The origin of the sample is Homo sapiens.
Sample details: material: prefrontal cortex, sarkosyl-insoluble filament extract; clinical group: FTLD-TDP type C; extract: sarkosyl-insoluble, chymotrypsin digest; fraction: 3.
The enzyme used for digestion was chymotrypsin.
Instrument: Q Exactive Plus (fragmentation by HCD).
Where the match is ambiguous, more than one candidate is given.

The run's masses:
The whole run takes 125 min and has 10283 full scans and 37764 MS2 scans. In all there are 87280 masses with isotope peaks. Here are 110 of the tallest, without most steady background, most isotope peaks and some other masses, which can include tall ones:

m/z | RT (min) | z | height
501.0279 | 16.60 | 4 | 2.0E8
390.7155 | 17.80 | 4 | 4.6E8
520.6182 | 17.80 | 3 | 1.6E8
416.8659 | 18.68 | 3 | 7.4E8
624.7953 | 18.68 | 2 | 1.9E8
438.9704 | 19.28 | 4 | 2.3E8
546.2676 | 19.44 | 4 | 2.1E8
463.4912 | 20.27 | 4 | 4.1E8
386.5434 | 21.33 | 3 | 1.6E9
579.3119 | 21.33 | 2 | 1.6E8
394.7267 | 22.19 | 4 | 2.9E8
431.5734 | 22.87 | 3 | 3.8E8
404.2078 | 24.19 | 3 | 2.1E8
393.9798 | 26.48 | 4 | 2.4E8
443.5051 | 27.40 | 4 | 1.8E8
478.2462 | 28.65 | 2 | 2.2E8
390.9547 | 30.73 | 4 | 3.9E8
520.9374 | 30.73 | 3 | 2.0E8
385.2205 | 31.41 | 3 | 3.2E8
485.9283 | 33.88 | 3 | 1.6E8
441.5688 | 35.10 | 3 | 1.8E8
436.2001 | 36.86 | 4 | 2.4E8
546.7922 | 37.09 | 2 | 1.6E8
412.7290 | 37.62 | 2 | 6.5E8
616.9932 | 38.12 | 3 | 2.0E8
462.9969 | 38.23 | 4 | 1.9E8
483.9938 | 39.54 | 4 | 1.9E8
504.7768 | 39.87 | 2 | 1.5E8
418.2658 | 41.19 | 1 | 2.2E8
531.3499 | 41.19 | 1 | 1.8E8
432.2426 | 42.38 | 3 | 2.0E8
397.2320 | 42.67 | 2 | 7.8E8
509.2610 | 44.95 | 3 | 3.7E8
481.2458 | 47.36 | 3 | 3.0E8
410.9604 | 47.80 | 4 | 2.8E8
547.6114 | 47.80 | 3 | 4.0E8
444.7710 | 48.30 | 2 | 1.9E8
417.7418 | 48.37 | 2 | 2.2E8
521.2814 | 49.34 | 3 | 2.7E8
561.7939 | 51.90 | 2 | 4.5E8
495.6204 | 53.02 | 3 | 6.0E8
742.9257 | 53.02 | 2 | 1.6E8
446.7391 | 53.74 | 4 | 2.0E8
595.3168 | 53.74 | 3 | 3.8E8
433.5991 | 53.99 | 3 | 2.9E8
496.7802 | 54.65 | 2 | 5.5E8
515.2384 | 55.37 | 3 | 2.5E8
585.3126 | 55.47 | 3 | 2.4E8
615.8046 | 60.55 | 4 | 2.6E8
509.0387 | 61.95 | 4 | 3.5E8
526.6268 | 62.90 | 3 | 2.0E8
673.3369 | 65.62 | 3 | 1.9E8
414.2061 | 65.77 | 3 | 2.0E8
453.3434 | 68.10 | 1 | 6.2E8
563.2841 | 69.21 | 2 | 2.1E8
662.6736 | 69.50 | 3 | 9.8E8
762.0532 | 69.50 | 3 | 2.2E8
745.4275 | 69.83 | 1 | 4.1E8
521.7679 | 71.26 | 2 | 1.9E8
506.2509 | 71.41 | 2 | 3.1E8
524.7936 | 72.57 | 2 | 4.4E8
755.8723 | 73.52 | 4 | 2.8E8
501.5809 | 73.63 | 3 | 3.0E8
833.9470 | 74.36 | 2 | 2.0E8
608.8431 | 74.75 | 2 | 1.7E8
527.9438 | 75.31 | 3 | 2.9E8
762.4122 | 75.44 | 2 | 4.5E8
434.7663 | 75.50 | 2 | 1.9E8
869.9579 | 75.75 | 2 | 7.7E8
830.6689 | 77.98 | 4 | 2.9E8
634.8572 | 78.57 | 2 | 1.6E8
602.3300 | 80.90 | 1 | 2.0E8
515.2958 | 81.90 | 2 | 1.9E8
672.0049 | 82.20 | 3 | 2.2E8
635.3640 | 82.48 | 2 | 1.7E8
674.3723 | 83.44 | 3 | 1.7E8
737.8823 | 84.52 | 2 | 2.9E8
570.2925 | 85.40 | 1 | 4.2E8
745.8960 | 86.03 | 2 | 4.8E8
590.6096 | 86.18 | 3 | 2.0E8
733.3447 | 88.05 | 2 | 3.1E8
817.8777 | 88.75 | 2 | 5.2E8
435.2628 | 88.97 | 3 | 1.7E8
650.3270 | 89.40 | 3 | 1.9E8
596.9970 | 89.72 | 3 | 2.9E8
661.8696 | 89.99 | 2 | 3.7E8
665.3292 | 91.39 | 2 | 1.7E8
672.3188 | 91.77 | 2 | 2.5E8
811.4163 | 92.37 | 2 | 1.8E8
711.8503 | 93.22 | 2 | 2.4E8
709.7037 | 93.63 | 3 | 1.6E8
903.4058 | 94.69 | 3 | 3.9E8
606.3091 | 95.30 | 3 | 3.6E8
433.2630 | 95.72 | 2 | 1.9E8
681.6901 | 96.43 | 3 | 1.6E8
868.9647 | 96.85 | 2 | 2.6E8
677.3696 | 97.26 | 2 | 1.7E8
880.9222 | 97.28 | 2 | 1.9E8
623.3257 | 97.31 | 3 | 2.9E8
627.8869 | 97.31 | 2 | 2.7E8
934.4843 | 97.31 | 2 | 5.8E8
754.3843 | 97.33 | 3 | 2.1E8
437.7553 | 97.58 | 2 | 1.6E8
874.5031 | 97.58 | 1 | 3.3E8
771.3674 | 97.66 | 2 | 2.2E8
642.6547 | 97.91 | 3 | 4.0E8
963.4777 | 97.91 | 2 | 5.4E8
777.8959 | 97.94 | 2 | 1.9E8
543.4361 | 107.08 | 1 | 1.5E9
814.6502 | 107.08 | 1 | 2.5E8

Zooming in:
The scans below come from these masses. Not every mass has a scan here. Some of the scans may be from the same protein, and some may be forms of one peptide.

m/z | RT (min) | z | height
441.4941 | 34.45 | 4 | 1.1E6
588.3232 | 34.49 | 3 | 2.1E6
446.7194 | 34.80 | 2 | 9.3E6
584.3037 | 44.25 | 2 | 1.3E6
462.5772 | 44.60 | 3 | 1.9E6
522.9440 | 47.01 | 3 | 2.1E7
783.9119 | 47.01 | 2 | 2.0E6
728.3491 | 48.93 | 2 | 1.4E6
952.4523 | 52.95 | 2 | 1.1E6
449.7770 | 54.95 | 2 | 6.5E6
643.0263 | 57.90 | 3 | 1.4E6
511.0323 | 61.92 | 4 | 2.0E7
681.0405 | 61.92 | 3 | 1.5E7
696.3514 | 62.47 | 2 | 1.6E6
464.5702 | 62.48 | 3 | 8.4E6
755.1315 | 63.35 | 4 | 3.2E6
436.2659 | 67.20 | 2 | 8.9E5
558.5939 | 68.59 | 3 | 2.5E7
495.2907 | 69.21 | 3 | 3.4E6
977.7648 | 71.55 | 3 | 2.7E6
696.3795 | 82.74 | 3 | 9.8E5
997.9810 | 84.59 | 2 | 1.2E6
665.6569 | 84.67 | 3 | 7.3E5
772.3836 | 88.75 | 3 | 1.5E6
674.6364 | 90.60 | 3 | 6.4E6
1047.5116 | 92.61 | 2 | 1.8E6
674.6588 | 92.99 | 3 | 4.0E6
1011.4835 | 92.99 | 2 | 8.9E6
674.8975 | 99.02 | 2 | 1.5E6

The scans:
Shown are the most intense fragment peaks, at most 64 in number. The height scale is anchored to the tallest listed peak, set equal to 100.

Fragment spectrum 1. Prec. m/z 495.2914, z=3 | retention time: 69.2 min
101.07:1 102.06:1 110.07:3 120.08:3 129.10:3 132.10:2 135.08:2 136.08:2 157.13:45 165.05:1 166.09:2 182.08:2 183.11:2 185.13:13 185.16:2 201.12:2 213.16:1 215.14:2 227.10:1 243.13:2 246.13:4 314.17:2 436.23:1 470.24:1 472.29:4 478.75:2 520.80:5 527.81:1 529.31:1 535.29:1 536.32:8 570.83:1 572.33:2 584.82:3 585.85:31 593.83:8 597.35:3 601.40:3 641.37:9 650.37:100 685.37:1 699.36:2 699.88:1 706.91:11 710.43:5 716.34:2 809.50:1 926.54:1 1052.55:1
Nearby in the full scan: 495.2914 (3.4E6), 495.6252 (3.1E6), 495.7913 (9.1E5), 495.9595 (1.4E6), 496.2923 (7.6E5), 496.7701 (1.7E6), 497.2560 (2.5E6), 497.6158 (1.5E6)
Fragment assignments: 132.10 -> y1 | 601.40 -> y5 | 472.29 -> y8^2+ | 536.32 -> y9^2+ | 585.85 -> y10^2+ | 650.37 -> y11^2+ | 706.91 -> y12^2+ | 185.13 -> b2 | 314.17 -> b3 | 213.16 -> y2-H2O | 926.54 -> y8-NH3 | 527.81 -> y9-NH3^2+ | 641.37 -> y11-H2O^2+ | 157.13 -> a2 | 215.14 -> LE-CO internal | 243.13 -> LE internal | 101.07 -> Q immonium | 102.06 -> E immonium
Top candidate: ALEVQGRETRLVL
Estimated confidence: very high
Competing matches: n/a
Protein: ATP synthase F(1) complex subunit beta, mitochondrial (ATP5F1B, P06576)

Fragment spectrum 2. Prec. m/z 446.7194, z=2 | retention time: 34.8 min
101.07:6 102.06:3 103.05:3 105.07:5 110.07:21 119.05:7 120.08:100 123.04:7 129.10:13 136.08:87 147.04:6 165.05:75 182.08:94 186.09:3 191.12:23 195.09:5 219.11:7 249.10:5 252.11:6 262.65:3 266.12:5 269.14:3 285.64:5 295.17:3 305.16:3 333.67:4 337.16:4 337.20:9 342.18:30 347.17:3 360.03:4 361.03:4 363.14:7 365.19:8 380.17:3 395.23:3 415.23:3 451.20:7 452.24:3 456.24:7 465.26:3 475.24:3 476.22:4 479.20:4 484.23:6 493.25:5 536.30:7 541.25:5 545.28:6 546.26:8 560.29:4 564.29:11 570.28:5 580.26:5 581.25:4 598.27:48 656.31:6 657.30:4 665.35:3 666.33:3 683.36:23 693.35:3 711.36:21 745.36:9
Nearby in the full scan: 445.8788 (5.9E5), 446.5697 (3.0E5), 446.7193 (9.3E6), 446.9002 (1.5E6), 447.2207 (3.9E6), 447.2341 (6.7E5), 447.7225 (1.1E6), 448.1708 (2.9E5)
Fragment assignments: 182.08 -> y1 | 295.17 -> y2 | 546.26 -> y5 | 745.36 -> y7 | 219.11 -> b2 | 347.17 -> b3 | 484.23 -> b4 | 541.25 -> b5 | 598.27 -> b6 | 711.36 -> b7 | 657.30 -> y6-NH3 | 580.26 -> b6-H2O | 581.25 -> b6-NH3 | 693.35 -> b7-H2O | 191.12 -> a2 | 456.24 -> a4 | 570.28 -> a6 | 683.36 -> a7 | 195.09 -> HG internal | 252.11 -> HGG internal | 266.12 -> QH internal | 337.16 -> AQH internal | 365.19 -> HGGI internal | 380.17 -> QHGG internal | 101.07 -> Q immonium | 110.07 -> H immonium | 120.08 -> F immonium | 136.08 -> Y immonium
Top candidate: FAQHGGIY
Estimated confidence: very high
Competing matches: n/a
Protein: 1-acyl-sn-glycerol-3-phosphate acyltransferase epsilon (AGPAT5, Q9NUQ2)

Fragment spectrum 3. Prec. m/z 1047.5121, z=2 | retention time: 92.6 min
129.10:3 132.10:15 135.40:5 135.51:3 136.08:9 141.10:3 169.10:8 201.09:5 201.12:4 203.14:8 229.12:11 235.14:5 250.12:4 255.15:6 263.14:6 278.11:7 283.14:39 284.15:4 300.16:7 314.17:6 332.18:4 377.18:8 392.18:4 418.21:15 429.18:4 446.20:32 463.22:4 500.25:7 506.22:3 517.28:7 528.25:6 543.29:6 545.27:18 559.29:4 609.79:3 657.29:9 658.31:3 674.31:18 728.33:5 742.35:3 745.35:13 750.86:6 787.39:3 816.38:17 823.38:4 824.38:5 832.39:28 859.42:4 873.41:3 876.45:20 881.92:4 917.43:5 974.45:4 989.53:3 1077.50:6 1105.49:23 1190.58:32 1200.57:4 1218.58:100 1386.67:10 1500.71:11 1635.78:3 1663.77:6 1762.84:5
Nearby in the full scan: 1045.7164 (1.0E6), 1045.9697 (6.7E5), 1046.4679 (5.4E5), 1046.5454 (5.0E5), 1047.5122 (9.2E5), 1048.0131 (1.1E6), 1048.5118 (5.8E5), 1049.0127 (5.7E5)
Fragment assignments: 132.10 -> y1 | 203.14 -> y2 | 332.18 -> y3 | 876.45 -> y8 | 989.53 -> y9 | 543.29 -> b5 | 816.38 -> b8 | 917.43 -> b9 | 974.45 -> b10 | 1105.49 -> b11 | 1218.58 -> b12 | 609.79 -> b12^2+ | 1386.67 -> b14 | 1500.71 -> b15 | 750.86 -> b15^2+ | 1663.77 -> b16 | 832.39 -> b16^2+ | 1762.84 -> b17 | 881.92 -> b17^2+ | 314.17 -> y3-H2O | 859.42 -> y8-NH3 | 1200.57 -> b12-H2O | 742.35 -> b15-NH3^2+ | 823.38 -> b16-H2O^2+ | 873.41 -> b17-NH3^2+ | 1077.50 -> a11 | 1190.58 -> a12 | 1635.78 -> a16 | 141.10 -> PA-CO internal | 169.10 -> PA internal | 201.09 -> EA internal | 201.12 -> TV internal | 229.12 -> VE internal | 235.14 -> YV-CO internal | 250.12 -> NY-CO internal | 263.14 -> YV internal | 278.11 -> NY internal | 283.14 -> PAN internal | 300.16 -> VEA internal | 377.18 -> NYV internal | 392.18 -> YVE internal | 446.20 -> PANY internal | 463.22 -> YVEA internal | 506.22 -> NYVE internal | 545.27 -> PANYV internal | 674.31 -> PANYVE internal | 136.08 -> Y immonium
Top candidate: GTVERTGDTGMLPANYVEAI
Estimated confidence: very high
Competing matches: n/a
Protein: LIM and SH3 domain protein 1 (LASP1, Q14847)

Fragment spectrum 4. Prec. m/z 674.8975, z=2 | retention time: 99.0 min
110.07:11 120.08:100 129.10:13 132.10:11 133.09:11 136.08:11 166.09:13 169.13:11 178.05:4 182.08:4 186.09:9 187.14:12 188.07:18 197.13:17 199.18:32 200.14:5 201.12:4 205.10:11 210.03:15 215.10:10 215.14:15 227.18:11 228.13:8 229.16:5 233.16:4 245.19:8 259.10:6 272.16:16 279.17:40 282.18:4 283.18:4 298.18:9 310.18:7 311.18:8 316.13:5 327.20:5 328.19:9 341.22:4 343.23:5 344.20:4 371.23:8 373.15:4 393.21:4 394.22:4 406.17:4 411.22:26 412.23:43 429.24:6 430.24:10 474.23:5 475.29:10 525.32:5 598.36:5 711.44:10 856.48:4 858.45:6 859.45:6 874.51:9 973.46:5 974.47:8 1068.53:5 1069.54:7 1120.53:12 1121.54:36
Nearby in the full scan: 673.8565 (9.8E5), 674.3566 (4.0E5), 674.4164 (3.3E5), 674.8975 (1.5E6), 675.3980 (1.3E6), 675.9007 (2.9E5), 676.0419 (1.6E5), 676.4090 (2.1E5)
Fragment assignments: 132.10 -> y1 | 279.17 -> y2 | 475.29 -> y4 | 272.16 -> b3 | 371.23 -> b4 | 598.36 -> b7 | 711.44 -> b8 | 874.51 -> b9 | 856.48 -> b9-H2O | 343.23 -> a4 | 228.13 -> IGG internal | 327.20 -> VIGG internal | 341.22 -> IGGL internal | 344.20 -> PVF internal | 120.08 -> F immonium | 136.08 -> Y immonium
Top candidate: TGLVIGGLYPVFL
Estimated confidence: very high
Competing matches: n/a
Protein: Transmembrane protein 126A (TMEM126A, Q9H061)

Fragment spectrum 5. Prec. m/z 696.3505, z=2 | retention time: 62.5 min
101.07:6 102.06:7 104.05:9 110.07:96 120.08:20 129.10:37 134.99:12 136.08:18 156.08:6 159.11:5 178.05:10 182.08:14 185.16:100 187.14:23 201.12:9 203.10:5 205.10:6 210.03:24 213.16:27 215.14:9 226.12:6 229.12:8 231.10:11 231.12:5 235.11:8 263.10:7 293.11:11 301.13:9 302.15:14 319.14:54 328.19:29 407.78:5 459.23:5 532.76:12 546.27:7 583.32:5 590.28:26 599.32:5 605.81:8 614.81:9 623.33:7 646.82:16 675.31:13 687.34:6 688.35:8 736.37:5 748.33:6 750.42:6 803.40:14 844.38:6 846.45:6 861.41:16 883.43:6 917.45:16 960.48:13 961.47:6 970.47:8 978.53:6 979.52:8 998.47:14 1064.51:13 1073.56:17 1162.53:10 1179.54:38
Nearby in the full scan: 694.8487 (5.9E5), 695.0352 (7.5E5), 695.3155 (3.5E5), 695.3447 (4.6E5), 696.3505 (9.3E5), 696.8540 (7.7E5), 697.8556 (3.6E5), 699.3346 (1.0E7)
Fragment assignments: 182.08 -> y1 | 319.14 -> y2 | 546.27 -> y4 | 675.31 -> y5 | 803.40 -> y6 | 917.45 -> y7 | 459.23 -> y7^2+ | 1064.51 -> y8 | 532.76 -> y8^2+ | 1179.54 -> y9 | 590.28 -> y9^2+ | 646.82 -> y10^2+ | 213.16 -> b2 | 328.19 -> b3 | 960.48 -> b8 | 1073.56 -> b9 | 605.81 -> b10^2+ | 301.13 -> y2-H2O | 185.16 -> a2 | 687.34 -> p-H2O^2+ | 201.12 -> ID-CO internal | 229.12 -> ID internal | 235.11 -> DF-CO internal | 263.10 -> DF internal | 102.06 -> E immonium | 110.07 -> H immonium | 120.08 -> F immonium | 136.08 -> Y immonium
Top candidate: VIDFNKENIHY
Estimated confidence: very high
Competing matches: n/a
Protein: Contactin-1 (CNTN1, Q12860)

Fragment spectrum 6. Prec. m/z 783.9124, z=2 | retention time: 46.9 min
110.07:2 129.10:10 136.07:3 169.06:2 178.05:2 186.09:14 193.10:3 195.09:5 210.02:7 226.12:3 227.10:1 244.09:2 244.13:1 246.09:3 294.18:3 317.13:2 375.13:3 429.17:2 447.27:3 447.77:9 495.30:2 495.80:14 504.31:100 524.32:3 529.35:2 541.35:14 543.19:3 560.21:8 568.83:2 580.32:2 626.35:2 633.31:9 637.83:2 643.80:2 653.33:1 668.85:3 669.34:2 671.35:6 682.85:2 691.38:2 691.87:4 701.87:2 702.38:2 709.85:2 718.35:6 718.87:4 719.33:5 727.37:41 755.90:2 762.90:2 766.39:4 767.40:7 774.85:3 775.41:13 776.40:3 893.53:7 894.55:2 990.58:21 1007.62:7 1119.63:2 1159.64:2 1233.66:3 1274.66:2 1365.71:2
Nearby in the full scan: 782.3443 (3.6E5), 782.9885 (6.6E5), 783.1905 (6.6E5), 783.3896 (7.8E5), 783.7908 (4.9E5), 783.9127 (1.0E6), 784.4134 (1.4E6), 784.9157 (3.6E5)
Fragment assignments: 529.35 -> y5 | 1007.62 -> y10 | 504.31 -> y10^2+ | 568.83 -> y11^2+ | 691.38 -> y13^2+ | 186.09 -> b2 | 317.13 -> b3 | 560.21 -> b5 | 633.31 -> b12^2+ | 682.85 -> b13^2+ | 893.53 -> y9-NH3 | 447.27 -> y9-NH3^2+ | 990.58 -> y10-NH3 | 495.80 -> y10-NH3^2+ | 1119.63 -> y11-NH3 | 1233.66 -> y12-NH3 | 169.06 -> b2-NH3 | 543.19 -> b5-NH3 | 709.85 -> b14-NH3^2+ | 775.41 -> p-NH3^2+ | 226.12 -> PGA internal | 375.13 -> MNE internal
Top candidate: GQMNEPPGARARVAL
Estimated confidence: very high
Competing matches: n/a
Protein: ATP synthase F(1) complex subunit beta, mitochondrial (ATP5F1B, P06576)

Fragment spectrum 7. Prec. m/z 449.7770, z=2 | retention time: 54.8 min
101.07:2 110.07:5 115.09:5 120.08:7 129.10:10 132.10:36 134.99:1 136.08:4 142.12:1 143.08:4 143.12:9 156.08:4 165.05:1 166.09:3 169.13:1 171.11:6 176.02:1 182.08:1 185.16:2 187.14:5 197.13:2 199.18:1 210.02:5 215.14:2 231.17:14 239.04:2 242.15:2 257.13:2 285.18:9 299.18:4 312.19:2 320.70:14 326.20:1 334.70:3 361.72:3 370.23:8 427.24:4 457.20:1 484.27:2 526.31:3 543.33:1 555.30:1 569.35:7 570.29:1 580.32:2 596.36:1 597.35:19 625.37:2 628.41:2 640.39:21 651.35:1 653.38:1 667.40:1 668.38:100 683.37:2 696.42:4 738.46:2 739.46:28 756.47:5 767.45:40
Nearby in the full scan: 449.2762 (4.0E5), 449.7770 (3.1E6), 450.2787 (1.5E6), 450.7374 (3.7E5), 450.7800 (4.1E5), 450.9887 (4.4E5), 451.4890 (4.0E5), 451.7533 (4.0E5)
Fragment assignments: 132.10 -> y1 | 231.17 -> y2 | 628.41 -> y6 | 756.47 -> y7 | 143.08 -> b2 | 427.24 -> b4 | 484.27 -> b5 | 597.35 -> b6 | 299.18 -> b6^2+ | 668.38 -> b7 | 767.45 -> b8 | 580.32 -> b6-NH3 | 651.35 -> b7-NH3 | 115.09 -> a2 | 569.35 -> a6 | 640.39 -> a7 | 739.46 -> a8 | 143.12 -> GL-CO internal | 171.11 -> GL internal | 242.15 -> GLA internal | 101.07 -> Q immonium
Top candidate: AAQRGLAVL
Estimated confidence: very high
Competing matches: n/a
Protein: 1-acyl-sn-glycerol-3-phosphate acyltransferase epsilon (AGPAT5, Q9NUQ2)

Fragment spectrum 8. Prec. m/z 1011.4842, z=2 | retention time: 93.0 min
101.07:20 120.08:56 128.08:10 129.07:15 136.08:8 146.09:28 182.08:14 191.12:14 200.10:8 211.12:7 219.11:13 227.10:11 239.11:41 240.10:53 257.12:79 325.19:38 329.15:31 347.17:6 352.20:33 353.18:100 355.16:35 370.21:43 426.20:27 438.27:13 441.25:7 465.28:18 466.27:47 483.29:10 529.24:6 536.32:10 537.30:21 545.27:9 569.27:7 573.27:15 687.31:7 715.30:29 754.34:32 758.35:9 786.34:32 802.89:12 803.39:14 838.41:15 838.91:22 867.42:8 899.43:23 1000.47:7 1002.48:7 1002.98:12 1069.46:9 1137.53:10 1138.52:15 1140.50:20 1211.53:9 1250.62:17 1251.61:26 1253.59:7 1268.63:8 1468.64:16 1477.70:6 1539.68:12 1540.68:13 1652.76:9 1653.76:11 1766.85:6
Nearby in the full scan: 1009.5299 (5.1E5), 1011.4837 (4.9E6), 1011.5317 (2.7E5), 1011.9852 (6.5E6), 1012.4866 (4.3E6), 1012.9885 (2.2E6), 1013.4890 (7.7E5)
Fragment assignments: 182.08 -> y1 | 329.15 -> y2 | 754.34 -> y6 | 867.42 -> y7 | 1468.64 -> y12 | 1539.68 -> y13 | 1652.76 -> y14 | 257.12 -> b2 | 370.21 -> b3 | 483.29 -> b4 | 1268.63 -> b11 | 239.11 -> b2-H2O | 240.10 -> b2-NH3 | 352.20 -> b3-H2O | 353.18 -> b3-NH3 | 465.28 -> b4-H2O | 466.27 -> b4-NH3 | 536.32 -> b5-H2O | 537.30 -> b5-NH3 | 1000.47 -> b9-H2O | 1137.53 -> b10-H2O | 1138.52 -> b10-NH3 | 569.27 -> b10-H2O^2+ | 1250.62 -> b11-H2O | 1251.61 -> b11-NH3 | 1477.70 -> b13-NH3 | 802.89 -> b14-H2O^2+ | 838.41 -> b15-H2O^2+ | 838.91 -> b15-NH3^2+ | 101.07 -> a1 | 1002.48 -> p-H2O^2+ | 1002.98 -> p-NH3^2+ | 129.07 -> AG internal | 191.12 -> AF-CO internal | 200.10 -> QA internal | 219.11 -> AF internal | 227.10 -> PE internal | 347.17 -> QAF internal | 355.16 -> PEQ internal | 426.20 -> PEQA internal | 529.24 -> YDHL internal | 573.27 -> PEQAF internal | 120.08 -> F immonium | 136.08 -> Y immonium | 803.39 -> b14-H2O^2+ isotope | 1540.68 -> y13 isotope | 1653.76 -> y14 isotope
Top candidate: QQILAGEYDHLPEQAFY
Estimated confidence: very high
Competing matches: n/a
Protein: ATP synthase F(1) complex subunit beta, mitochondrial (ATP5F1B, P06576)

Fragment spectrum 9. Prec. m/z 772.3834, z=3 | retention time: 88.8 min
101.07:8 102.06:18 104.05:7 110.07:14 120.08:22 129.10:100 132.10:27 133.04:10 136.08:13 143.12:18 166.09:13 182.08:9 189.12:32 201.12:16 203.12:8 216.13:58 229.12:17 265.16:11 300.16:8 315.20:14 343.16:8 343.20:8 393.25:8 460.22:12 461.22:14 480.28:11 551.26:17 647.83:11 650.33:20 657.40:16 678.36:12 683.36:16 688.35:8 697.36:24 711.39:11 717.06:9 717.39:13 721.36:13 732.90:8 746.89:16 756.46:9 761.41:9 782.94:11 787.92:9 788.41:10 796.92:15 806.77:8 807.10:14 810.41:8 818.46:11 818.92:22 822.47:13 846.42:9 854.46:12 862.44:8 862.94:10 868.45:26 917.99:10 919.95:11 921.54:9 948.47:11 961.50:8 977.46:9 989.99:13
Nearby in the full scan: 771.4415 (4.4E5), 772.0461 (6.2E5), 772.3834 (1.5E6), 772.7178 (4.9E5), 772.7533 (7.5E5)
Fragment assignments: 132.10 -> y1 | 189.12 -> y2 | 229.12 -> b2 | 300.16 -> b3 | 678.36 -> b6 | 761.41 -> b14^2+ | 796.92 -> b15^2+ | 862.44 -> b16^2+ | 919.95 -> b17^2+ | 948.47 -> b18^2+ | 787.92 -> b15-H2O^2+ | 788.41 -> b15-NH3^2+ | 989.99 -> b19-H2O^2+ | 102.06 -> a1 | 201.12 -> a2 | 101.07 -> Q immonium | 104.05 -> M immonium | 110.07 -> H immonium | 862.94 -> b16^2+ isotope
Top candidate: EVAQHLGESTVRTIAMDGTEGL isolated at M+1
Estimated confidence: high
Competing matches: n/a
Protein: ATP synthase F(1) complex subunit beta, mitochondrial (ATP5F1B, P06576)

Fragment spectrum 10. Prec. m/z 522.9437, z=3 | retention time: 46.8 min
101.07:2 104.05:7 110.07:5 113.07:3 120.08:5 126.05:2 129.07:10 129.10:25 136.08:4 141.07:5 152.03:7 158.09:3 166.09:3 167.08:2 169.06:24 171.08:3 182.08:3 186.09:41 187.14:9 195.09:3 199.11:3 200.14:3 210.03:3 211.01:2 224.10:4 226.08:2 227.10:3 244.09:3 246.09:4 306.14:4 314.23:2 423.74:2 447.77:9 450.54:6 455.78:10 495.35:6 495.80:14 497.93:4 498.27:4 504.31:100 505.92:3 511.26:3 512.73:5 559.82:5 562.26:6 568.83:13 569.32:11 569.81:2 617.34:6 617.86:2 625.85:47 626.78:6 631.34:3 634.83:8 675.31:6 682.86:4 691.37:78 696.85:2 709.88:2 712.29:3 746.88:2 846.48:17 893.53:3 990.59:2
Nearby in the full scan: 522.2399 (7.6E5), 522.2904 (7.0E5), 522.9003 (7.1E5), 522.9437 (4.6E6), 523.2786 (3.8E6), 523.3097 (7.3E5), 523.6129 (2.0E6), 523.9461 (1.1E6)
Same neutral mass as scan 6, at another charge and at about the same time. The peaks in common include scan 6's b2, y10^2+, y11^2+ and y13^2+.
Fragment assignments: 455.78 -> y9^2+ | 504.31 -> y10^2+ | 568.83 -> y11^2+ | 625.85 -> y12^2+ | 691.37 -> y13^2+ | 186.09 -> b2 | 893.53 -> y9-NH3 | 990.59 -> y10-NH3 | 495.80 -> y10-NH3^2+ | 559.82 -> y11-H2O^2+ | 617.34 -> y12-NH3^2+ | 682.86 -> y13-NH3^2+ | 746.88 -> y14-NH3^2+ | 169.06 -> b2-NH3 | 158.09 -> a2 | 129.07 -> GA internal | 199.11 -> EP-CO internal | 226.08 -> NE-H2O internal | 227.10 -> EP internal | 244.09 -> NE internal | 246.09 -> MN internal | 101.07 -> Q immonium | 104.05 -> M immonium
Top candidate: GQMNEPPGARARVAL
Estimated confidence: high
Competing matches: n/a
Protein: ATP synthase F(1) complex subunit beta, mitochondrial (ATP5F1B, P06576)

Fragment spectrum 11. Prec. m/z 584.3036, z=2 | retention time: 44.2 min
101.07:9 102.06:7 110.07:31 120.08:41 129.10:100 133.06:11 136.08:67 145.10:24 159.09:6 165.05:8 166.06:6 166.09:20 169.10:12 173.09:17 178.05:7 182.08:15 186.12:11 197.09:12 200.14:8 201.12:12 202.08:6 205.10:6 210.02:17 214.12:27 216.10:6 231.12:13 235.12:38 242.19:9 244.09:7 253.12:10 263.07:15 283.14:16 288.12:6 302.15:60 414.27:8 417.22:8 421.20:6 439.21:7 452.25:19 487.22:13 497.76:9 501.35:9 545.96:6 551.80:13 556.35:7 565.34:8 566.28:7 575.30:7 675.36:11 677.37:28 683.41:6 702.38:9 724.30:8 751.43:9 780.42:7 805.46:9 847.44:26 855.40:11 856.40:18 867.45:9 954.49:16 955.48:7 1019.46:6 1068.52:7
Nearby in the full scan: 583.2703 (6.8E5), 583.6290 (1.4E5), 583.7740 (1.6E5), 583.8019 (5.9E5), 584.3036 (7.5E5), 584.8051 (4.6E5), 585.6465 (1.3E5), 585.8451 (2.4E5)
Fragment assignments: 166.09 -> y1 | 253.12 -> y2 | 452.25 -> y4 | 565.34 -> y5 | 780.42 -> y7 | 867.45 -> y8 | 954.49 -> y9 | 1068.52 -> y10 | 214.12 -> b2 | 197.09 -> b2-NH3 | 283.14 -> b3-H2O | 186.12 -> a2 | 575.30 -> p-H2O^2+ | 101.07 -> Q immonium | 120.08 -> F immonium
Top candidate: VNSSSQIKASF
Estimated confidence: very high
Competing matches: n/a
Protein: WD repeat-containing protein 44 (WDR44, Q5JSH3)

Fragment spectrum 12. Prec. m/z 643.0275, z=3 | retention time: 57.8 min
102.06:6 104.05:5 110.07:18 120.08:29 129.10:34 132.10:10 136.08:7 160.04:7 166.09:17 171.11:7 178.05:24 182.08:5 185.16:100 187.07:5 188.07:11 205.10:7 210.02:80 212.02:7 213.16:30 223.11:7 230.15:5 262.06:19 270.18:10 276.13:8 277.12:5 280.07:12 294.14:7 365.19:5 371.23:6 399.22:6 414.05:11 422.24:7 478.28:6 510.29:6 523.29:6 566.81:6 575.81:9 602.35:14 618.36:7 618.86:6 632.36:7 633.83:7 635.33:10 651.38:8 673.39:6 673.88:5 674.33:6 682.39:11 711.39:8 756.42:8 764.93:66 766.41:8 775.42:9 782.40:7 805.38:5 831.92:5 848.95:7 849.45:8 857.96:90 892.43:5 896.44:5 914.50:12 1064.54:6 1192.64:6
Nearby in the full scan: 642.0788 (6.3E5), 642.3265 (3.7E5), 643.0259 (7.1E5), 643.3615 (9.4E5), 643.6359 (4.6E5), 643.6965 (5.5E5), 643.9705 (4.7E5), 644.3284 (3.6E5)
Fragment assignments: 166.09 -> y1 | 294.14 -> y2 | 422.24 -> y3 | 523.29 -> y4 | 651.38 -> y5 | 602.35 -> y10^2+ | 764.93 -> y13^2+ | 857.96 -> y15^2+ | 914.50 -> y16^2+ | 213.16 -> b2 | 270.18 -> b3 | 399.22 -> b4 | 276.13 -> y2-H2O | 277.12 -> y2-NH3 | 756.42 -> y13-NH3^2+ | 848.95 -> y15-H2O^2+ | 849.45 -> y15-NH3^2+ | 185.16 -> a2 | 371.23 -> a4 | 171.11 -> IG internal | 187.07 -> GE internal | 230.15 -> KT internal | 102.06 -> E immonium | 120.08 -> F immonium
Top candidate: VIGEPIDERGPIKTKQF
Estimated confidence: very high
Competing matches: n/a
Protein: ATP synthase F(1) complex subunit beta, mitochondrial (ATP5F1B, P06576)

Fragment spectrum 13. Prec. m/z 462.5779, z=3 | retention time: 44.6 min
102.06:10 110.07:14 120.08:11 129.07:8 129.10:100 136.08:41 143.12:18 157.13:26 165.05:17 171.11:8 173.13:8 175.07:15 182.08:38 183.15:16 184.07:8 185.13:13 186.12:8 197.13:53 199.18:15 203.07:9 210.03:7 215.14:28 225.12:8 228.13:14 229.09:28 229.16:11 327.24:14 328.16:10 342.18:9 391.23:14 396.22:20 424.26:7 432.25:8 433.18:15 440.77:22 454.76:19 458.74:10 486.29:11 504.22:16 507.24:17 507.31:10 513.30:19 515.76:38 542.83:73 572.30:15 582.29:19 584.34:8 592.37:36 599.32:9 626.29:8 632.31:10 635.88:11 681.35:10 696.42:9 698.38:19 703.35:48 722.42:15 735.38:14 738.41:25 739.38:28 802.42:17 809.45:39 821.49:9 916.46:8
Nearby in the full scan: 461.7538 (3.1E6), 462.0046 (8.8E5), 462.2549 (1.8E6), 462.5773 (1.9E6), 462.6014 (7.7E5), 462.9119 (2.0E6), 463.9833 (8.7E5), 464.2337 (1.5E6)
Fragment assignments: 182.08 -> y1 | 433.18 -> y4 | 504.22 -> y5 | 632.31 -> y6 | 703.35 -> y7 | 802.42 -> y8 | 916.46 -> y9 | 458.74 -> y9^2+ | 515.76 -> y10^2+ | 572.30 -> y11^2+ | 507.24 -> y10-NH3^2+ | 225.12 -> b2-H2O | 102.06 -> a1 | 215.14 -> a2 | 328.16 -> NNV internal | 342.18 -> INN internal | 110.07 -> H immonium | 136.08 -> Y immonium
Top candidate: ELINNVAKAHGGY
Estimated confidence: very high
Competing matches: n/a
Protein: ATP synthase F(1) complex subunit beta, mitochondrial (ATP5F1B, P06576)

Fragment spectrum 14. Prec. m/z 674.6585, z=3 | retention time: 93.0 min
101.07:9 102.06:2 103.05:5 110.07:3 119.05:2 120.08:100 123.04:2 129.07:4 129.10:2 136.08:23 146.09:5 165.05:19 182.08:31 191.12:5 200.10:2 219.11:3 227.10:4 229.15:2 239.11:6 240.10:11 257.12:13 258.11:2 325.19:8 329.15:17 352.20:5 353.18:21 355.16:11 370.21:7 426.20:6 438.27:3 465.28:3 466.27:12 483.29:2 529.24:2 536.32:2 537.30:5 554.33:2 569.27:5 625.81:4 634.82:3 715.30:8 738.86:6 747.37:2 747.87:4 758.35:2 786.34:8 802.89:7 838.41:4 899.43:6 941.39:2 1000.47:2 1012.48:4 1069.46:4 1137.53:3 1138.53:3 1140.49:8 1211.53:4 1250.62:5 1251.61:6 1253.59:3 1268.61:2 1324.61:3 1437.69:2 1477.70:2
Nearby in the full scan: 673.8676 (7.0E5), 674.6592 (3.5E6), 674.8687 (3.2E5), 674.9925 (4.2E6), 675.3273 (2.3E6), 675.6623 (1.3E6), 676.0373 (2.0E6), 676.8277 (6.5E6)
Same neutral mass as scan 8, at another charge and at about the same time. Recurring here: that scan's b2, b3, b4, y1 and y2.
Fragment assignments: 182.08 -> y1 | 329.15 -> y2 | 257.12 -> b2 | 370.21 -> b3 | 483.29 -> b4 | 554.33 -> b5 | 634.82 -> b11^2+ | 747.87 -> b13^2+ | 239.11 -> b2-H2O | 240.10 -> b2-NH3 | 352.20 -> b3-H2O | 353.18 -> b3-NH3 | 465.28 -> b4-H2O | 466.27 -> b4-NH3 | 536.32 -> b5-H2O | 537.30 -> b5-NH3 | 1000.47 -> b9-H2O | 1137.53 -> b10-H2O | 1138.53 -> b10-NH3 | 569.27 -> b10-H2O^2+ | 1250.62 -> b11-H2O | 625.81 -> b11-H2O^2+ | 1477.70 -> b13-NH3 | 738.86 -> b13-H2O^2+ | 802.89 -> b14-H2O^2+ | 838.41 -> b15-H2O^2+ | 101.07 -> a1 | 129.07 -> AG internal | 191.12 -> AF-CO internal | 200.10 -> QA internal | 219.11 -> AF internal | 227.10 -> PE internal | 355.16 -> PEQ internal | 426.20 -> PEQA internal | 529.24 -> YDHL internal | 102.06 -> E immonium | 110.07 -> H immonium | 120.08 -> F immonium | 136.08 -> Y immonium | 1251.61 -> b11-H2O isotope
Top candidate: QQILAGEYDHLPEQAFY
Estimated confidence: very high
Competing matches: n/a
Protein: ATP synthase F(1) complex subunit beta, mitochondrial (ATP5F1B, P06576)

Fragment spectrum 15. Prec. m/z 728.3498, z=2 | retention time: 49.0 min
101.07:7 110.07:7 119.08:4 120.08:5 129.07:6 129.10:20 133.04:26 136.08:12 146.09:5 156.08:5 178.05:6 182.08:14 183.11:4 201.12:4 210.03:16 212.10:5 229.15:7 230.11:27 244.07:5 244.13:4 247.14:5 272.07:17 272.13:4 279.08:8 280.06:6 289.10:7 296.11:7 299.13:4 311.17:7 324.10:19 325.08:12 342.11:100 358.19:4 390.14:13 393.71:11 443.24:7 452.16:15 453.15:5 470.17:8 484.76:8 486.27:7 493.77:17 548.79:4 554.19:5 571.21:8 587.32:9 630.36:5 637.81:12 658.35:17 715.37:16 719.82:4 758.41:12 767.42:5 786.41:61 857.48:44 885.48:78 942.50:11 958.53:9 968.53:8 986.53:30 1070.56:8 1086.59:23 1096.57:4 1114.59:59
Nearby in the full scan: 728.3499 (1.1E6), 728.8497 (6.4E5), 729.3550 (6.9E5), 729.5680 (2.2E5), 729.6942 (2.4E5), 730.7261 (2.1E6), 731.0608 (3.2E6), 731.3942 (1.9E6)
Fragment assignments: 182.08 -> y1 | 342.11 -> y2 | 470.17 -> y3 | 571.21 -> y4 | 272.13 -> b2 | 486.27 -> b4 | 587.32 -> b5 | 658.35 -> b6 | 715.37 -> b7 | 358.19 -> b7^2+ | 786.41 -> b8 | 393.71 -> b8^2+ | 885.48 -> b9 | 443.24 -> b9^2+ | 986.53 -> b10 | 493.77 -> b10^2+ | 1114.59 -> b11 | 637.81 -> b12^2+ | 324.10 -> y2-H2O | 452.16 -> y3-H2O | 453.15 -> y3-NH3 | 554.19 -> y4-NH3 | 484.76 -> b10-H2O^2+ | 1096.57 -> b11-H2O | 548.79 -> b11-H2O^2+ | 630.36 -> a6 | 758.41 -> a8 | 857.48 -> a9 | 958.53 -> a10 | 1086.59 -> a11 | 129.07 -> AG internal | 183.11 -> VT-H2O internal | 201.12 -> VT internal | 212.10 -> TQ-H2O internal | 230.11 -> TQ internal | 289.10 -> QC[+57.0215] internal | 390.14 -> TQC[+57.0215] internal | 101.07 -> Q immonium | 133.04 -> C(cam) immonium | 136.08 -> Y immonium
Top candidate: RDLTTAGAVTQC[+57.0215]Y
Estimated confidence: very high
Competing matches: n/a
Protein: Large ribosomal subunit protein eL20 (RPL18A, Q02543)

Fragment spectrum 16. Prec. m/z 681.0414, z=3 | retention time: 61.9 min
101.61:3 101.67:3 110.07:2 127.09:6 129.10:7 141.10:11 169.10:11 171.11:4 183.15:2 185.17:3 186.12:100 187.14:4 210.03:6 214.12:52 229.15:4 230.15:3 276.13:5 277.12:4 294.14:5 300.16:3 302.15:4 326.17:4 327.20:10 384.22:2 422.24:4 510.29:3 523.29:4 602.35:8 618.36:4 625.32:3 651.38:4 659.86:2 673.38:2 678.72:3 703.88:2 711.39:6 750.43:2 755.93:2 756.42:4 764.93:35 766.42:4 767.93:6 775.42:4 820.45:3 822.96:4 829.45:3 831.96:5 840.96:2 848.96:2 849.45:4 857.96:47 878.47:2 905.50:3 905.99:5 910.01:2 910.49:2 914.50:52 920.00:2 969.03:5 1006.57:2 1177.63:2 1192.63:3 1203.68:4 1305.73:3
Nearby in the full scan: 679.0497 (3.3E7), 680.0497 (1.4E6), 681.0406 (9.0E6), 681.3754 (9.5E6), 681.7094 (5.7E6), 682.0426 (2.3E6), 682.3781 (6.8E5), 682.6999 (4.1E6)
Against scan 12, this peptide measures about 114.04 Da heavier. Recurring here: that scan's y2, y3, y4, y5, y10^2+, y13^2+, y15^2+ and y16^2+. Moved by the same mass: that scan's b2 to 327.20 (b3 here), b3 to 384.22 (b4 here).
Fragment assignments: 294.14 -> y2 | 422.24 -> y3 | 523.29 -> y4 | 651.38 -> y5 | 1203.68 -> y10 | 602.35 -> y10^2+ | 659.86 -> y11^2+ | 764.93 -> y13^2+ | 829.45 -> y14^2+ | 857.96 -> y15^2+ | 914.50 -> y16^2+ | 214.12 -> b2 | 327.20 -> b3 | 384.22 -> b4 | 276.13 -> y2-H2O | 277.12 -> y2-NH3 | 755.93 -> y13-H2O^2+ | 756.42 -> y13-NH3^2+ | 820.45 -> y14-H2O^2+ | 848.96 -> y15-H2O^2+ | 849.45 -> y15-NH3^2+ | 905.50 -> y16-H2O^2+ | 905.99 -> y16-NH3^2+ | 186.12 -> a2 | 171.11 -> IG internal | 230.15 -> KT internal | 300.16 -> IGE internal | 326.17 -> PID internal
Top candidate: NVIGEPIDERGPIKTKQF
Estimated confidence: very high
Competing matches: n/a
Protein: ATP synthase F(1) complex subunit beta, mitochondrial (ATP5F1B, P06576)

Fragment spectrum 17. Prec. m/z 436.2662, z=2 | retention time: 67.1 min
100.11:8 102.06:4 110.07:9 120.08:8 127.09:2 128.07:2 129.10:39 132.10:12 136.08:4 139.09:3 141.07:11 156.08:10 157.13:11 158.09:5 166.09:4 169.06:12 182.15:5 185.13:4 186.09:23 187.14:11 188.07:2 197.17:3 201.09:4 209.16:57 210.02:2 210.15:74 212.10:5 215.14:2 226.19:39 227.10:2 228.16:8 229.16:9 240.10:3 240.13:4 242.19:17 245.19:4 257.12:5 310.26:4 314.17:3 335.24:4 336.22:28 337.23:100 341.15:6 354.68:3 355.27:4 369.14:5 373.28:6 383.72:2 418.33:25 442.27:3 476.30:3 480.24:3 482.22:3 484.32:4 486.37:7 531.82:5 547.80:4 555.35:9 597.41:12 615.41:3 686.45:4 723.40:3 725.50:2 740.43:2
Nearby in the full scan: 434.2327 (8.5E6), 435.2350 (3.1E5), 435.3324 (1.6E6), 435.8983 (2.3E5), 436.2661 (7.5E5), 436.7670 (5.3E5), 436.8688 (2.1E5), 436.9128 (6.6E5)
Fragment assignments: 132.10 -> y1 | 245.19 -> y2 | 373.28 -> y3 | 486.37 -> y4 | 615.41 -> y5 | 686.45 -> y6 | 186.09 -> b2 | 257.12 -> b3 | 740.43 -> b7 | 355.27 -> y3-H2O | 169.06 -> b2-NH3 | 240.10 -> b3-NH3 | 369.14 -> b4-NH3 | 482.22 -> b5-NH3 | 723.40 -> b7-NH3 | 158.09 -> a2 | 102.06 -> E immonium
Top candidate: ANAELKIL
Estimated confidence: very high
Competing matches: n/a
Protein: Contactin-1 (CNTN1, Q12860)

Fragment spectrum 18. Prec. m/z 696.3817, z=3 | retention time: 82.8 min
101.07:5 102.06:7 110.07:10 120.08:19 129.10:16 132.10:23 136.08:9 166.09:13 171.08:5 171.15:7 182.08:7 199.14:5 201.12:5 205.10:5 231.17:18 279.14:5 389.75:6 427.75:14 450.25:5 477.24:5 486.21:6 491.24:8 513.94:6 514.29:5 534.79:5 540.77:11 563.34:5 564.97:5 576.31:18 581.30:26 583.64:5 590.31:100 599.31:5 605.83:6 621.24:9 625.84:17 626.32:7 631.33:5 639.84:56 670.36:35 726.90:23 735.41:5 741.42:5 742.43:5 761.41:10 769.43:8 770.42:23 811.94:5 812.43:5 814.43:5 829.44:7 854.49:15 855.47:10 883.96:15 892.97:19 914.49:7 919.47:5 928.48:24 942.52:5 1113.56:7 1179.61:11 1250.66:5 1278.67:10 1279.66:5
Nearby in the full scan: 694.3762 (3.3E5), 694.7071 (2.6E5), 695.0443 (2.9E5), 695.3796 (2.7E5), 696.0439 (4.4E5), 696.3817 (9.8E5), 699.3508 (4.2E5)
Fragment assignments: 132.10 -> y1 | 231.17 -> y2 | 854.49 -> b7 | 427.75 -> b7^2+ | 605.83 -> b11^2+ | 670.36 -> b12^2+ | 726.90 -> b13^2+ | 770.42 -> b14^2+ | 892.97 -> b17^2+ | 928.48 -> b18^2+ | 761.41 -> b14-H2O^2+ | 811.94 -> b15-H2O^2+ | 812.43 -> b15-NH3^2+ | 883.96 -> b17-H2O^2+ | 599.31 -> PSTAEI internal | 102.06 -> E immonium
Top candidate: RKVLEPMPSTAEISTSGAVL isolated at M+1
Estimated confidence: high
Competing matches: n/a
Protein: Contactin-1 (CNTN1, Q12860)

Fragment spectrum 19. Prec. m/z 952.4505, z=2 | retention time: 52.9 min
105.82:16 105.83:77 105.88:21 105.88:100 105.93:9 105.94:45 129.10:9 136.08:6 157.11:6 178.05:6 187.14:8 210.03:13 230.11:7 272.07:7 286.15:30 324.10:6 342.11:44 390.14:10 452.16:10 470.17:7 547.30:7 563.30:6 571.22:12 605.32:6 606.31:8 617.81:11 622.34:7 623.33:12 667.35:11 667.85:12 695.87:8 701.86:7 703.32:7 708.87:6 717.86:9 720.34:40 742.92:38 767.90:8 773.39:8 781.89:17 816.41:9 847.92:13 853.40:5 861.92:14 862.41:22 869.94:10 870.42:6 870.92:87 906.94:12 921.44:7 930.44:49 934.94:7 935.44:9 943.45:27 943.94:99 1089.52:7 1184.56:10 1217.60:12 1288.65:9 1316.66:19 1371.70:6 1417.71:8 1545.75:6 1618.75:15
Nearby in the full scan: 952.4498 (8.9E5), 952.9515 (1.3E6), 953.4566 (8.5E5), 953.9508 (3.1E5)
Relative to scan 15, the neutral mass is about 448.20 Da heavier. The peaks in common include scan 15's y2, y3 and y4. Shifted by that mass, divided by the ion's charge: scan 15's b2 to 720.34 (b5 here), b8^2+ to 617.81 (b11^2+ here), b9^2+ to 667.35 (b12^2+ here), b10^2+ to 717.86 (b13^2+ here), b12^2+ to 861.92 (b15^2+ here).
Fragment assignments: 342.11 -> y2 | 470.17 -> y3 | 571.22 -> y4 | 1184.56 -> y11 | 1618.75 -> y14 | 286.15 -> b2 | 605.32 -> b4 | 720.34 -> b5 | 617.81 -> b11^2+ | 667.35 -> b12^2+ | 717.86 -> b13^2+ | 781.89 -> b14^2+ | 861.92 -> b15^2+ | 324.10 -> y2-H2O | 452.16 -> y3-H2O | 703.32 -> b5-NH3 | 1089.52 -> b9-NH3 | 1217.60 -> b11-NH3 | 1316.66 -> b12-NH3 | 1417.71 -> b13-NH3 | 708.87 -> b13-H2O^2+ | 1545.75 -> b14-NH3 | 773.39 -> b14-NH3^2+ | 853.40 -> b15-NH3^2+ | 943.45 -> p-H2O^2+ | 943.94 -> p-NH3^2+ | 230.11 -> TAG internal | 390.14 -> TQC[+57.0215] internal | 136.08 -> Y immonium | 667.85 -> b12^2+ isotope | 862.41 -> b15^2+ isotope
Top candidate: REYRDLTTAGAVTQC[+57.0215]Y
Estimated confidence: very high
Competing matches: n/a
Protein: Large ribosomal subunit protein eL20 (RPL18A, Q02543)

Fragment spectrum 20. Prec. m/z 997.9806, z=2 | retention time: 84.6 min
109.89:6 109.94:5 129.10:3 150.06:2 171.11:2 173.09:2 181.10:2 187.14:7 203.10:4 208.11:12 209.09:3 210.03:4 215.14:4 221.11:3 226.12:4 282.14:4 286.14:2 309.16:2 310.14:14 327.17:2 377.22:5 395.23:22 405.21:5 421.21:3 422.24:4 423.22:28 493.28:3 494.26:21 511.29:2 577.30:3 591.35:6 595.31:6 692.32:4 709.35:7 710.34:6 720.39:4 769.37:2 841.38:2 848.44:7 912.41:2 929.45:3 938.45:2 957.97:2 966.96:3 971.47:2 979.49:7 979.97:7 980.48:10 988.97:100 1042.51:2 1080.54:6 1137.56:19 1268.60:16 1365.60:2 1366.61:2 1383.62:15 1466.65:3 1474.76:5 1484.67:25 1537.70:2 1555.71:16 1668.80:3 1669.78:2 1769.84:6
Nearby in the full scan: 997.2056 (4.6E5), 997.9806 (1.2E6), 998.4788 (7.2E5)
Fragment assignments: 221.11 -> y2 | 591.35 -> y5 | 720.39 -> y6 | 848.44 -> y7 | 979.49 -> y8 | 1080.54 -> y9 | 1137.56 -> y10 | 1268.60 -> y11 | 1383.62 -> y12 | 692.32 -> y12^2+ | 1484.67 -> y13 | 1555.71 -> y14 | 1668.80 -> y15 | 1769.84 -> y16 | 226.12 -> b2 | 327.17 -> b3 | 511.29 -> b5 | 938.45 -> b17^2+ | 203.10 -> y2-H2O | 1365.60 -> y12-H2O | 1366.61 -> y12-NH3 | 1466.65 -> y13-H2O | 1537.70 -> y14-H2O | 208.11 -> b2-H2O | 209.09 -> b2-NH3 | 309.16 -> b3-H2O | 310.14 -> b3-NH3 | 422.24 -> b4-H2O | 423.22 -> b4-NH3 | 493.28 -> b5-H2O | 494.26 -> b5-NH3 | 595.31 -> b6-NH3 | 709.35 -> b7-H2O | 710.34 -> b7-NH3 | 841.38 -> b8-NH3 | 929.45 -> b17-H2O^2+ | 988.97 -> p-H2O^2+ | 173.09 -> AT internal | 187.14 -> TL-CO internal | 215.14 -> TL internal
Top candidate: QPTLATDMGTMQERITTT
Estimated confidence: very high
Competing matches: n/a
Protein: ATP synthase F(1) complex subunit beta, mitochondrial (ATP5F1B, P06576)

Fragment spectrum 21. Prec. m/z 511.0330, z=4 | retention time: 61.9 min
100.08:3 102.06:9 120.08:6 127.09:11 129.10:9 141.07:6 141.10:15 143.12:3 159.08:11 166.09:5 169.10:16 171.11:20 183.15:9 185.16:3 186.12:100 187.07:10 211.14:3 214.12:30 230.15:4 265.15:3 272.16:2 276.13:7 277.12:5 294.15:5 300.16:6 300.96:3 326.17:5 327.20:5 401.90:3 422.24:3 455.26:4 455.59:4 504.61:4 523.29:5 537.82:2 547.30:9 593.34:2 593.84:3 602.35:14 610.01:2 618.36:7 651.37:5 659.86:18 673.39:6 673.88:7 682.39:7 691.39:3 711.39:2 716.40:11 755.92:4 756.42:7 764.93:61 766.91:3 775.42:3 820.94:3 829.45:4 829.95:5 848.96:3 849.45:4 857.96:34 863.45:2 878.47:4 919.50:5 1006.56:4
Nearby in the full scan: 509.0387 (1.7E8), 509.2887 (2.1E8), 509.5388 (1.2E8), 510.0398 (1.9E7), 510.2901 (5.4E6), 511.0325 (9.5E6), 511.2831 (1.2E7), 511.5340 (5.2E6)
The same neutral mass as scan 16, at another charge and at about the same time. Shared peaks include that scan's y2, y3, y4, y10^2+, y11^2+, y13^2+, y14^2+ and y15^2+.
Fragment assignments: 166.09 -> y1 | 294.15 -> y2 | 422.24 -> y3 | 523.29 -> y4 | 537.82 -> y9^2+ | 602.35 -> y10^2+ | 401.90 -> y10^3+ | 659.86 -> y11^2+ | 716.40 -> y12^2+ | 764.93 -> y13^2+ | 829.45 -> y14^2+ | 857.96 -> y15^2+ | 610.01 -> y16^3+ | 214.12 -> b2 | 327.20 -> b3 | 276.13 -> y2-H2O | 277.12 -> y2-NH3 | 593.34 -> y10-H2O^2+ | 593.84 -> y10-NH3^2+ | 755.92 -> y13-H2O^2+ | 756.42 -> y13-NH3^2+ | 820.94 -> y14-NH3^2+ | 848.96 -> y15-H2O^2+ | 849.45 -> y15-NH3^2+ | 186.12 -> a2 | 143.12 -> IG-CO internal | 159.08 -> GE-CO internal | 171.11 -> IG internal | 183.15 -> PI-CO internal | 187.07 -> GE internal | 211.14 -> PI internal | 230.15 -> KT internal | 300.16 -> IGE internal | 326.17 -> PID internal | 102.06 -> E immonium | 120.08 -> F immonium | 829.95 -> y14^2+ isotope
Top candidate: NVIGEPIDERGPIKTKQF
Estimated confidence: very high
Competing matches: n/a
Protein: ATP synthase F(1) complex subunit beta, mitochondrial (ATP5F1B, P06576)

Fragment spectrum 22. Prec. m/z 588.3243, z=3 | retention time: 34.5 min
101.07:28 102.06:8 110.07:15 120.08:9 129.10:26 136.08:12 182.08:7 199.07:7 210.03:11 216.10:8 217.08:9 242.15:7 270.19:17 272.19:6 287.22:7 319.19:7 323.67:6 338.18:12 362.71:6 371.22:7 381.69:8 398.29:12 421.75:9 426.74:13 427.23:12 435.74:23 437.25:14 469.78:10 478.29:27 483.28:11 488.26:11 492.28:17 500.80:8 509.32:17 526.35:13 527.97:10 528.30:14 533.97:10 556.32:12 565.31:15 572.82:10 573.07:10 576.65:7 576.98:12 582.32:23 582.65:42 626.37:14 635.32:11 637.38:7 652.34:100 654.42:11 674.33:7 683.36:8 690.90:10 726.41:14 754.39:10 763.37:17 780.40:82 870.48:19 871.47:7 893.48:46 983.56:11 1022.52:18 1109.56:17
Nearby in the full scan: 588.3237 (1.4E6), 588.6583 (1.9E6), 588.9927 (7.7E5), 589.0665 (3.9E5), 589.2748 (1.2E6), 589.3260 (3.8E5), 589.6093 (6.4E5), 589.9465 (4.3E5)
Fragment assignments: 182.08 -> y1 | 338.18 -> y2 | 437.25 -> y3 | 565.31 -> y4 | 652.34 -> y5 | 780.40 -> y6 | 893.48 -> y7 | 1022.52 -> y8 | 1109.56 -> y9 | 270.19 -> b2 | 398.29 -> b3 | 526.35 -> b4 | 371.22 -> b6^2+ | 870.48 -> b7 | 435.74 -> b7^2+ | 983.56 -> b8 | 492.28 -> b8^2+ | 556.32 -> b9^2+ | 635.32 -> y5-NH3 | 763.37 -> y6-NH3 | 381.69 -> y6-H2O^2+ | 674.33 -> y11-H2O^2+ | 509.32 -> b4-NH3 | 637.38 -> b5-NH3 | 319.19 -> b5-NH3^2+ | 362.71 -> b6-NH3^2+ | 426.74 -> b7-H2O^2+ | 427.23 -> b7-NH3^2+ | 483.28 -> b8-H2O^2+ | 582.32 -> p-H2O^3+ | 582.65 -> p-NH3^3+ | 199.07 -> SE-H2O internal | 216.10 -> QS internal | 217.08 -> SE internal | 242.15 -> LQ internal | 101.07 -> Q immonium | 102.06 -> E immonium | 136.08 -> Y immonium
Top candidate: RLKQQSELQSQVRY
Estimated confidence: very high
Competing matches: n/a
Protein: LIM and SH3 domain protein 1 (LASP1, Q14847)

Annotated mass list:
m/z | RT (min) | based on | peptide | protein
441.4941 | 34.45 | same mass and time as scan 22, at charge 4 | RLKQQSELQSQVRY | LASP1
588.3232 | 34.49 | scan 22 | RLKQQSELQSQVRY | LASP1
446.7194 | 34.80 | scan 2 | FAQHGGIY | AGPAT5
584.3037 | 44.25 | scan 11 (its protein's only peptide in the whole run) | VNSSSQIKASF | WDR44 (rests on one peptide)
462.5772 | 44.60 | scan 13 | ELINNVAKAHGGY | ATP5F1B
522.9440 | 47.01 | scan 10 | GQMNEPPGARARVAL | ATP5F1B
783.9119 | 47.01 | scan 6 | GQMNEPPGARARVAL | ATP5F1B
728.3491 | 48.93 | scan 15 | RDLTTAGAVTQC[+57.0215]Y | RPL18A
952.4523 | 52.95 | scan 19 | REYRDLTTAGAVTQC[+57.0215]Y | RPL18A
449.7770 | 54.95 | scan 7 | AAQRGLAVL | AGPAT5
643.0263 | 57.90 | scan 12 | VIGEPIDERGPIKTKQF | ATP5F1B
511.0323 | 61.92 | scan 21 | NVIGEPIDERGPIKTKQF | ATP5F1B
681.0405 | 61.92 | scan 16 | NVIGEPIDERGPIKTKQF | ATP5F1B
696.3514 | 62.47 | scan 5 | VIDFNKENIHY | CNTN1
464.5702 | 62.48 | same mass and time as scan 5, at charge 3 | VIDFNKENIHY | CNTN1
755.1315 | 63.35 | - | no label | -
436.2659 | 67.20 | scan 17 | ANAELKIL | CNTN1
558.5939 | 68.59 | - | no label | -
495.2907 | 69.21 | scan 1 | ALEVQGRETRLVL | ATP5F1B
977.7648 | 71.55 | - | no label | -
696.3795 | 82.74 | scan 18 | RKVLEPMPSTAEISTSGAVL isolated at M+1 | CNTN1
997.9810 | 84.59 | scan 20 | QPTLATDMGTMQERITTT | ATP5F1B
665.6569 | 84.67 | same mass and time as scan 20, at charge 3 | QPTLATDMGTMQERITTT | ATP5F1B
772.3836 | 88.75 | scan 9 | EVAQHLGESTVRTIAMDGTEGL isolated at M+1 | ATP5F1B
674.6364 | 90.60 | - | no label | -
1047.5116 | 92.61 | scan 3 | GTVERTGDTGMLPANYVEAI | LASP1
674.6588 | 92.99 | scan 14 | QQILAGEYDHLPEQAFY | ATP5F1B
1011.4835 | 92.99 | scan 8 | QQILAGEYDHLPEQAFY | ATP5F1B
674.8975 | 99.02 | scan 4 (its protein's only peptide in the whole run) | TGLVIGGLYPVFL | TMEM126A (rests on one peptide)

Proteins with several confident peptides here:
- Scans 1, 6, 8, 9, 10, 12, 13, 14, 16, 20 and 21: 8 peptides of ATP synthase F(1) complex subunit beta, mitochondrial (ATP5F1B, P06576). These scans cover residues 85-119, 146-163, 218-230, 270-284, 332-349 and 492-508 of its 529 residues.
- Scans 2 and 7: 2 peptides of 1-acyl-sn-glycerol-3-phosphate acyltransferase epsilon (AGPAT5, Q9NUQ2). These scans cover residues 133-140 and 192-200 of its 364 residues.
- Scans 3 and 22: 2 peptides of LIM and SH3 domain protein 1 (LASP1, Q14847). These scans cover residues 73-86 and 242-261 of its 261 residues.
- Scans 5, 17 and 18: 3 peptides of Contactin-1 (CNTN1, Q12860). These scans cover residues 276-295, 402-409 and 546-556 of its 1018 residues.
- Scans 15 and 19: 2 peptides of Large ribosomal subunit protein eL20 (RPL18A, Q02543). These scans cover residues 95-110 of its 176 residues.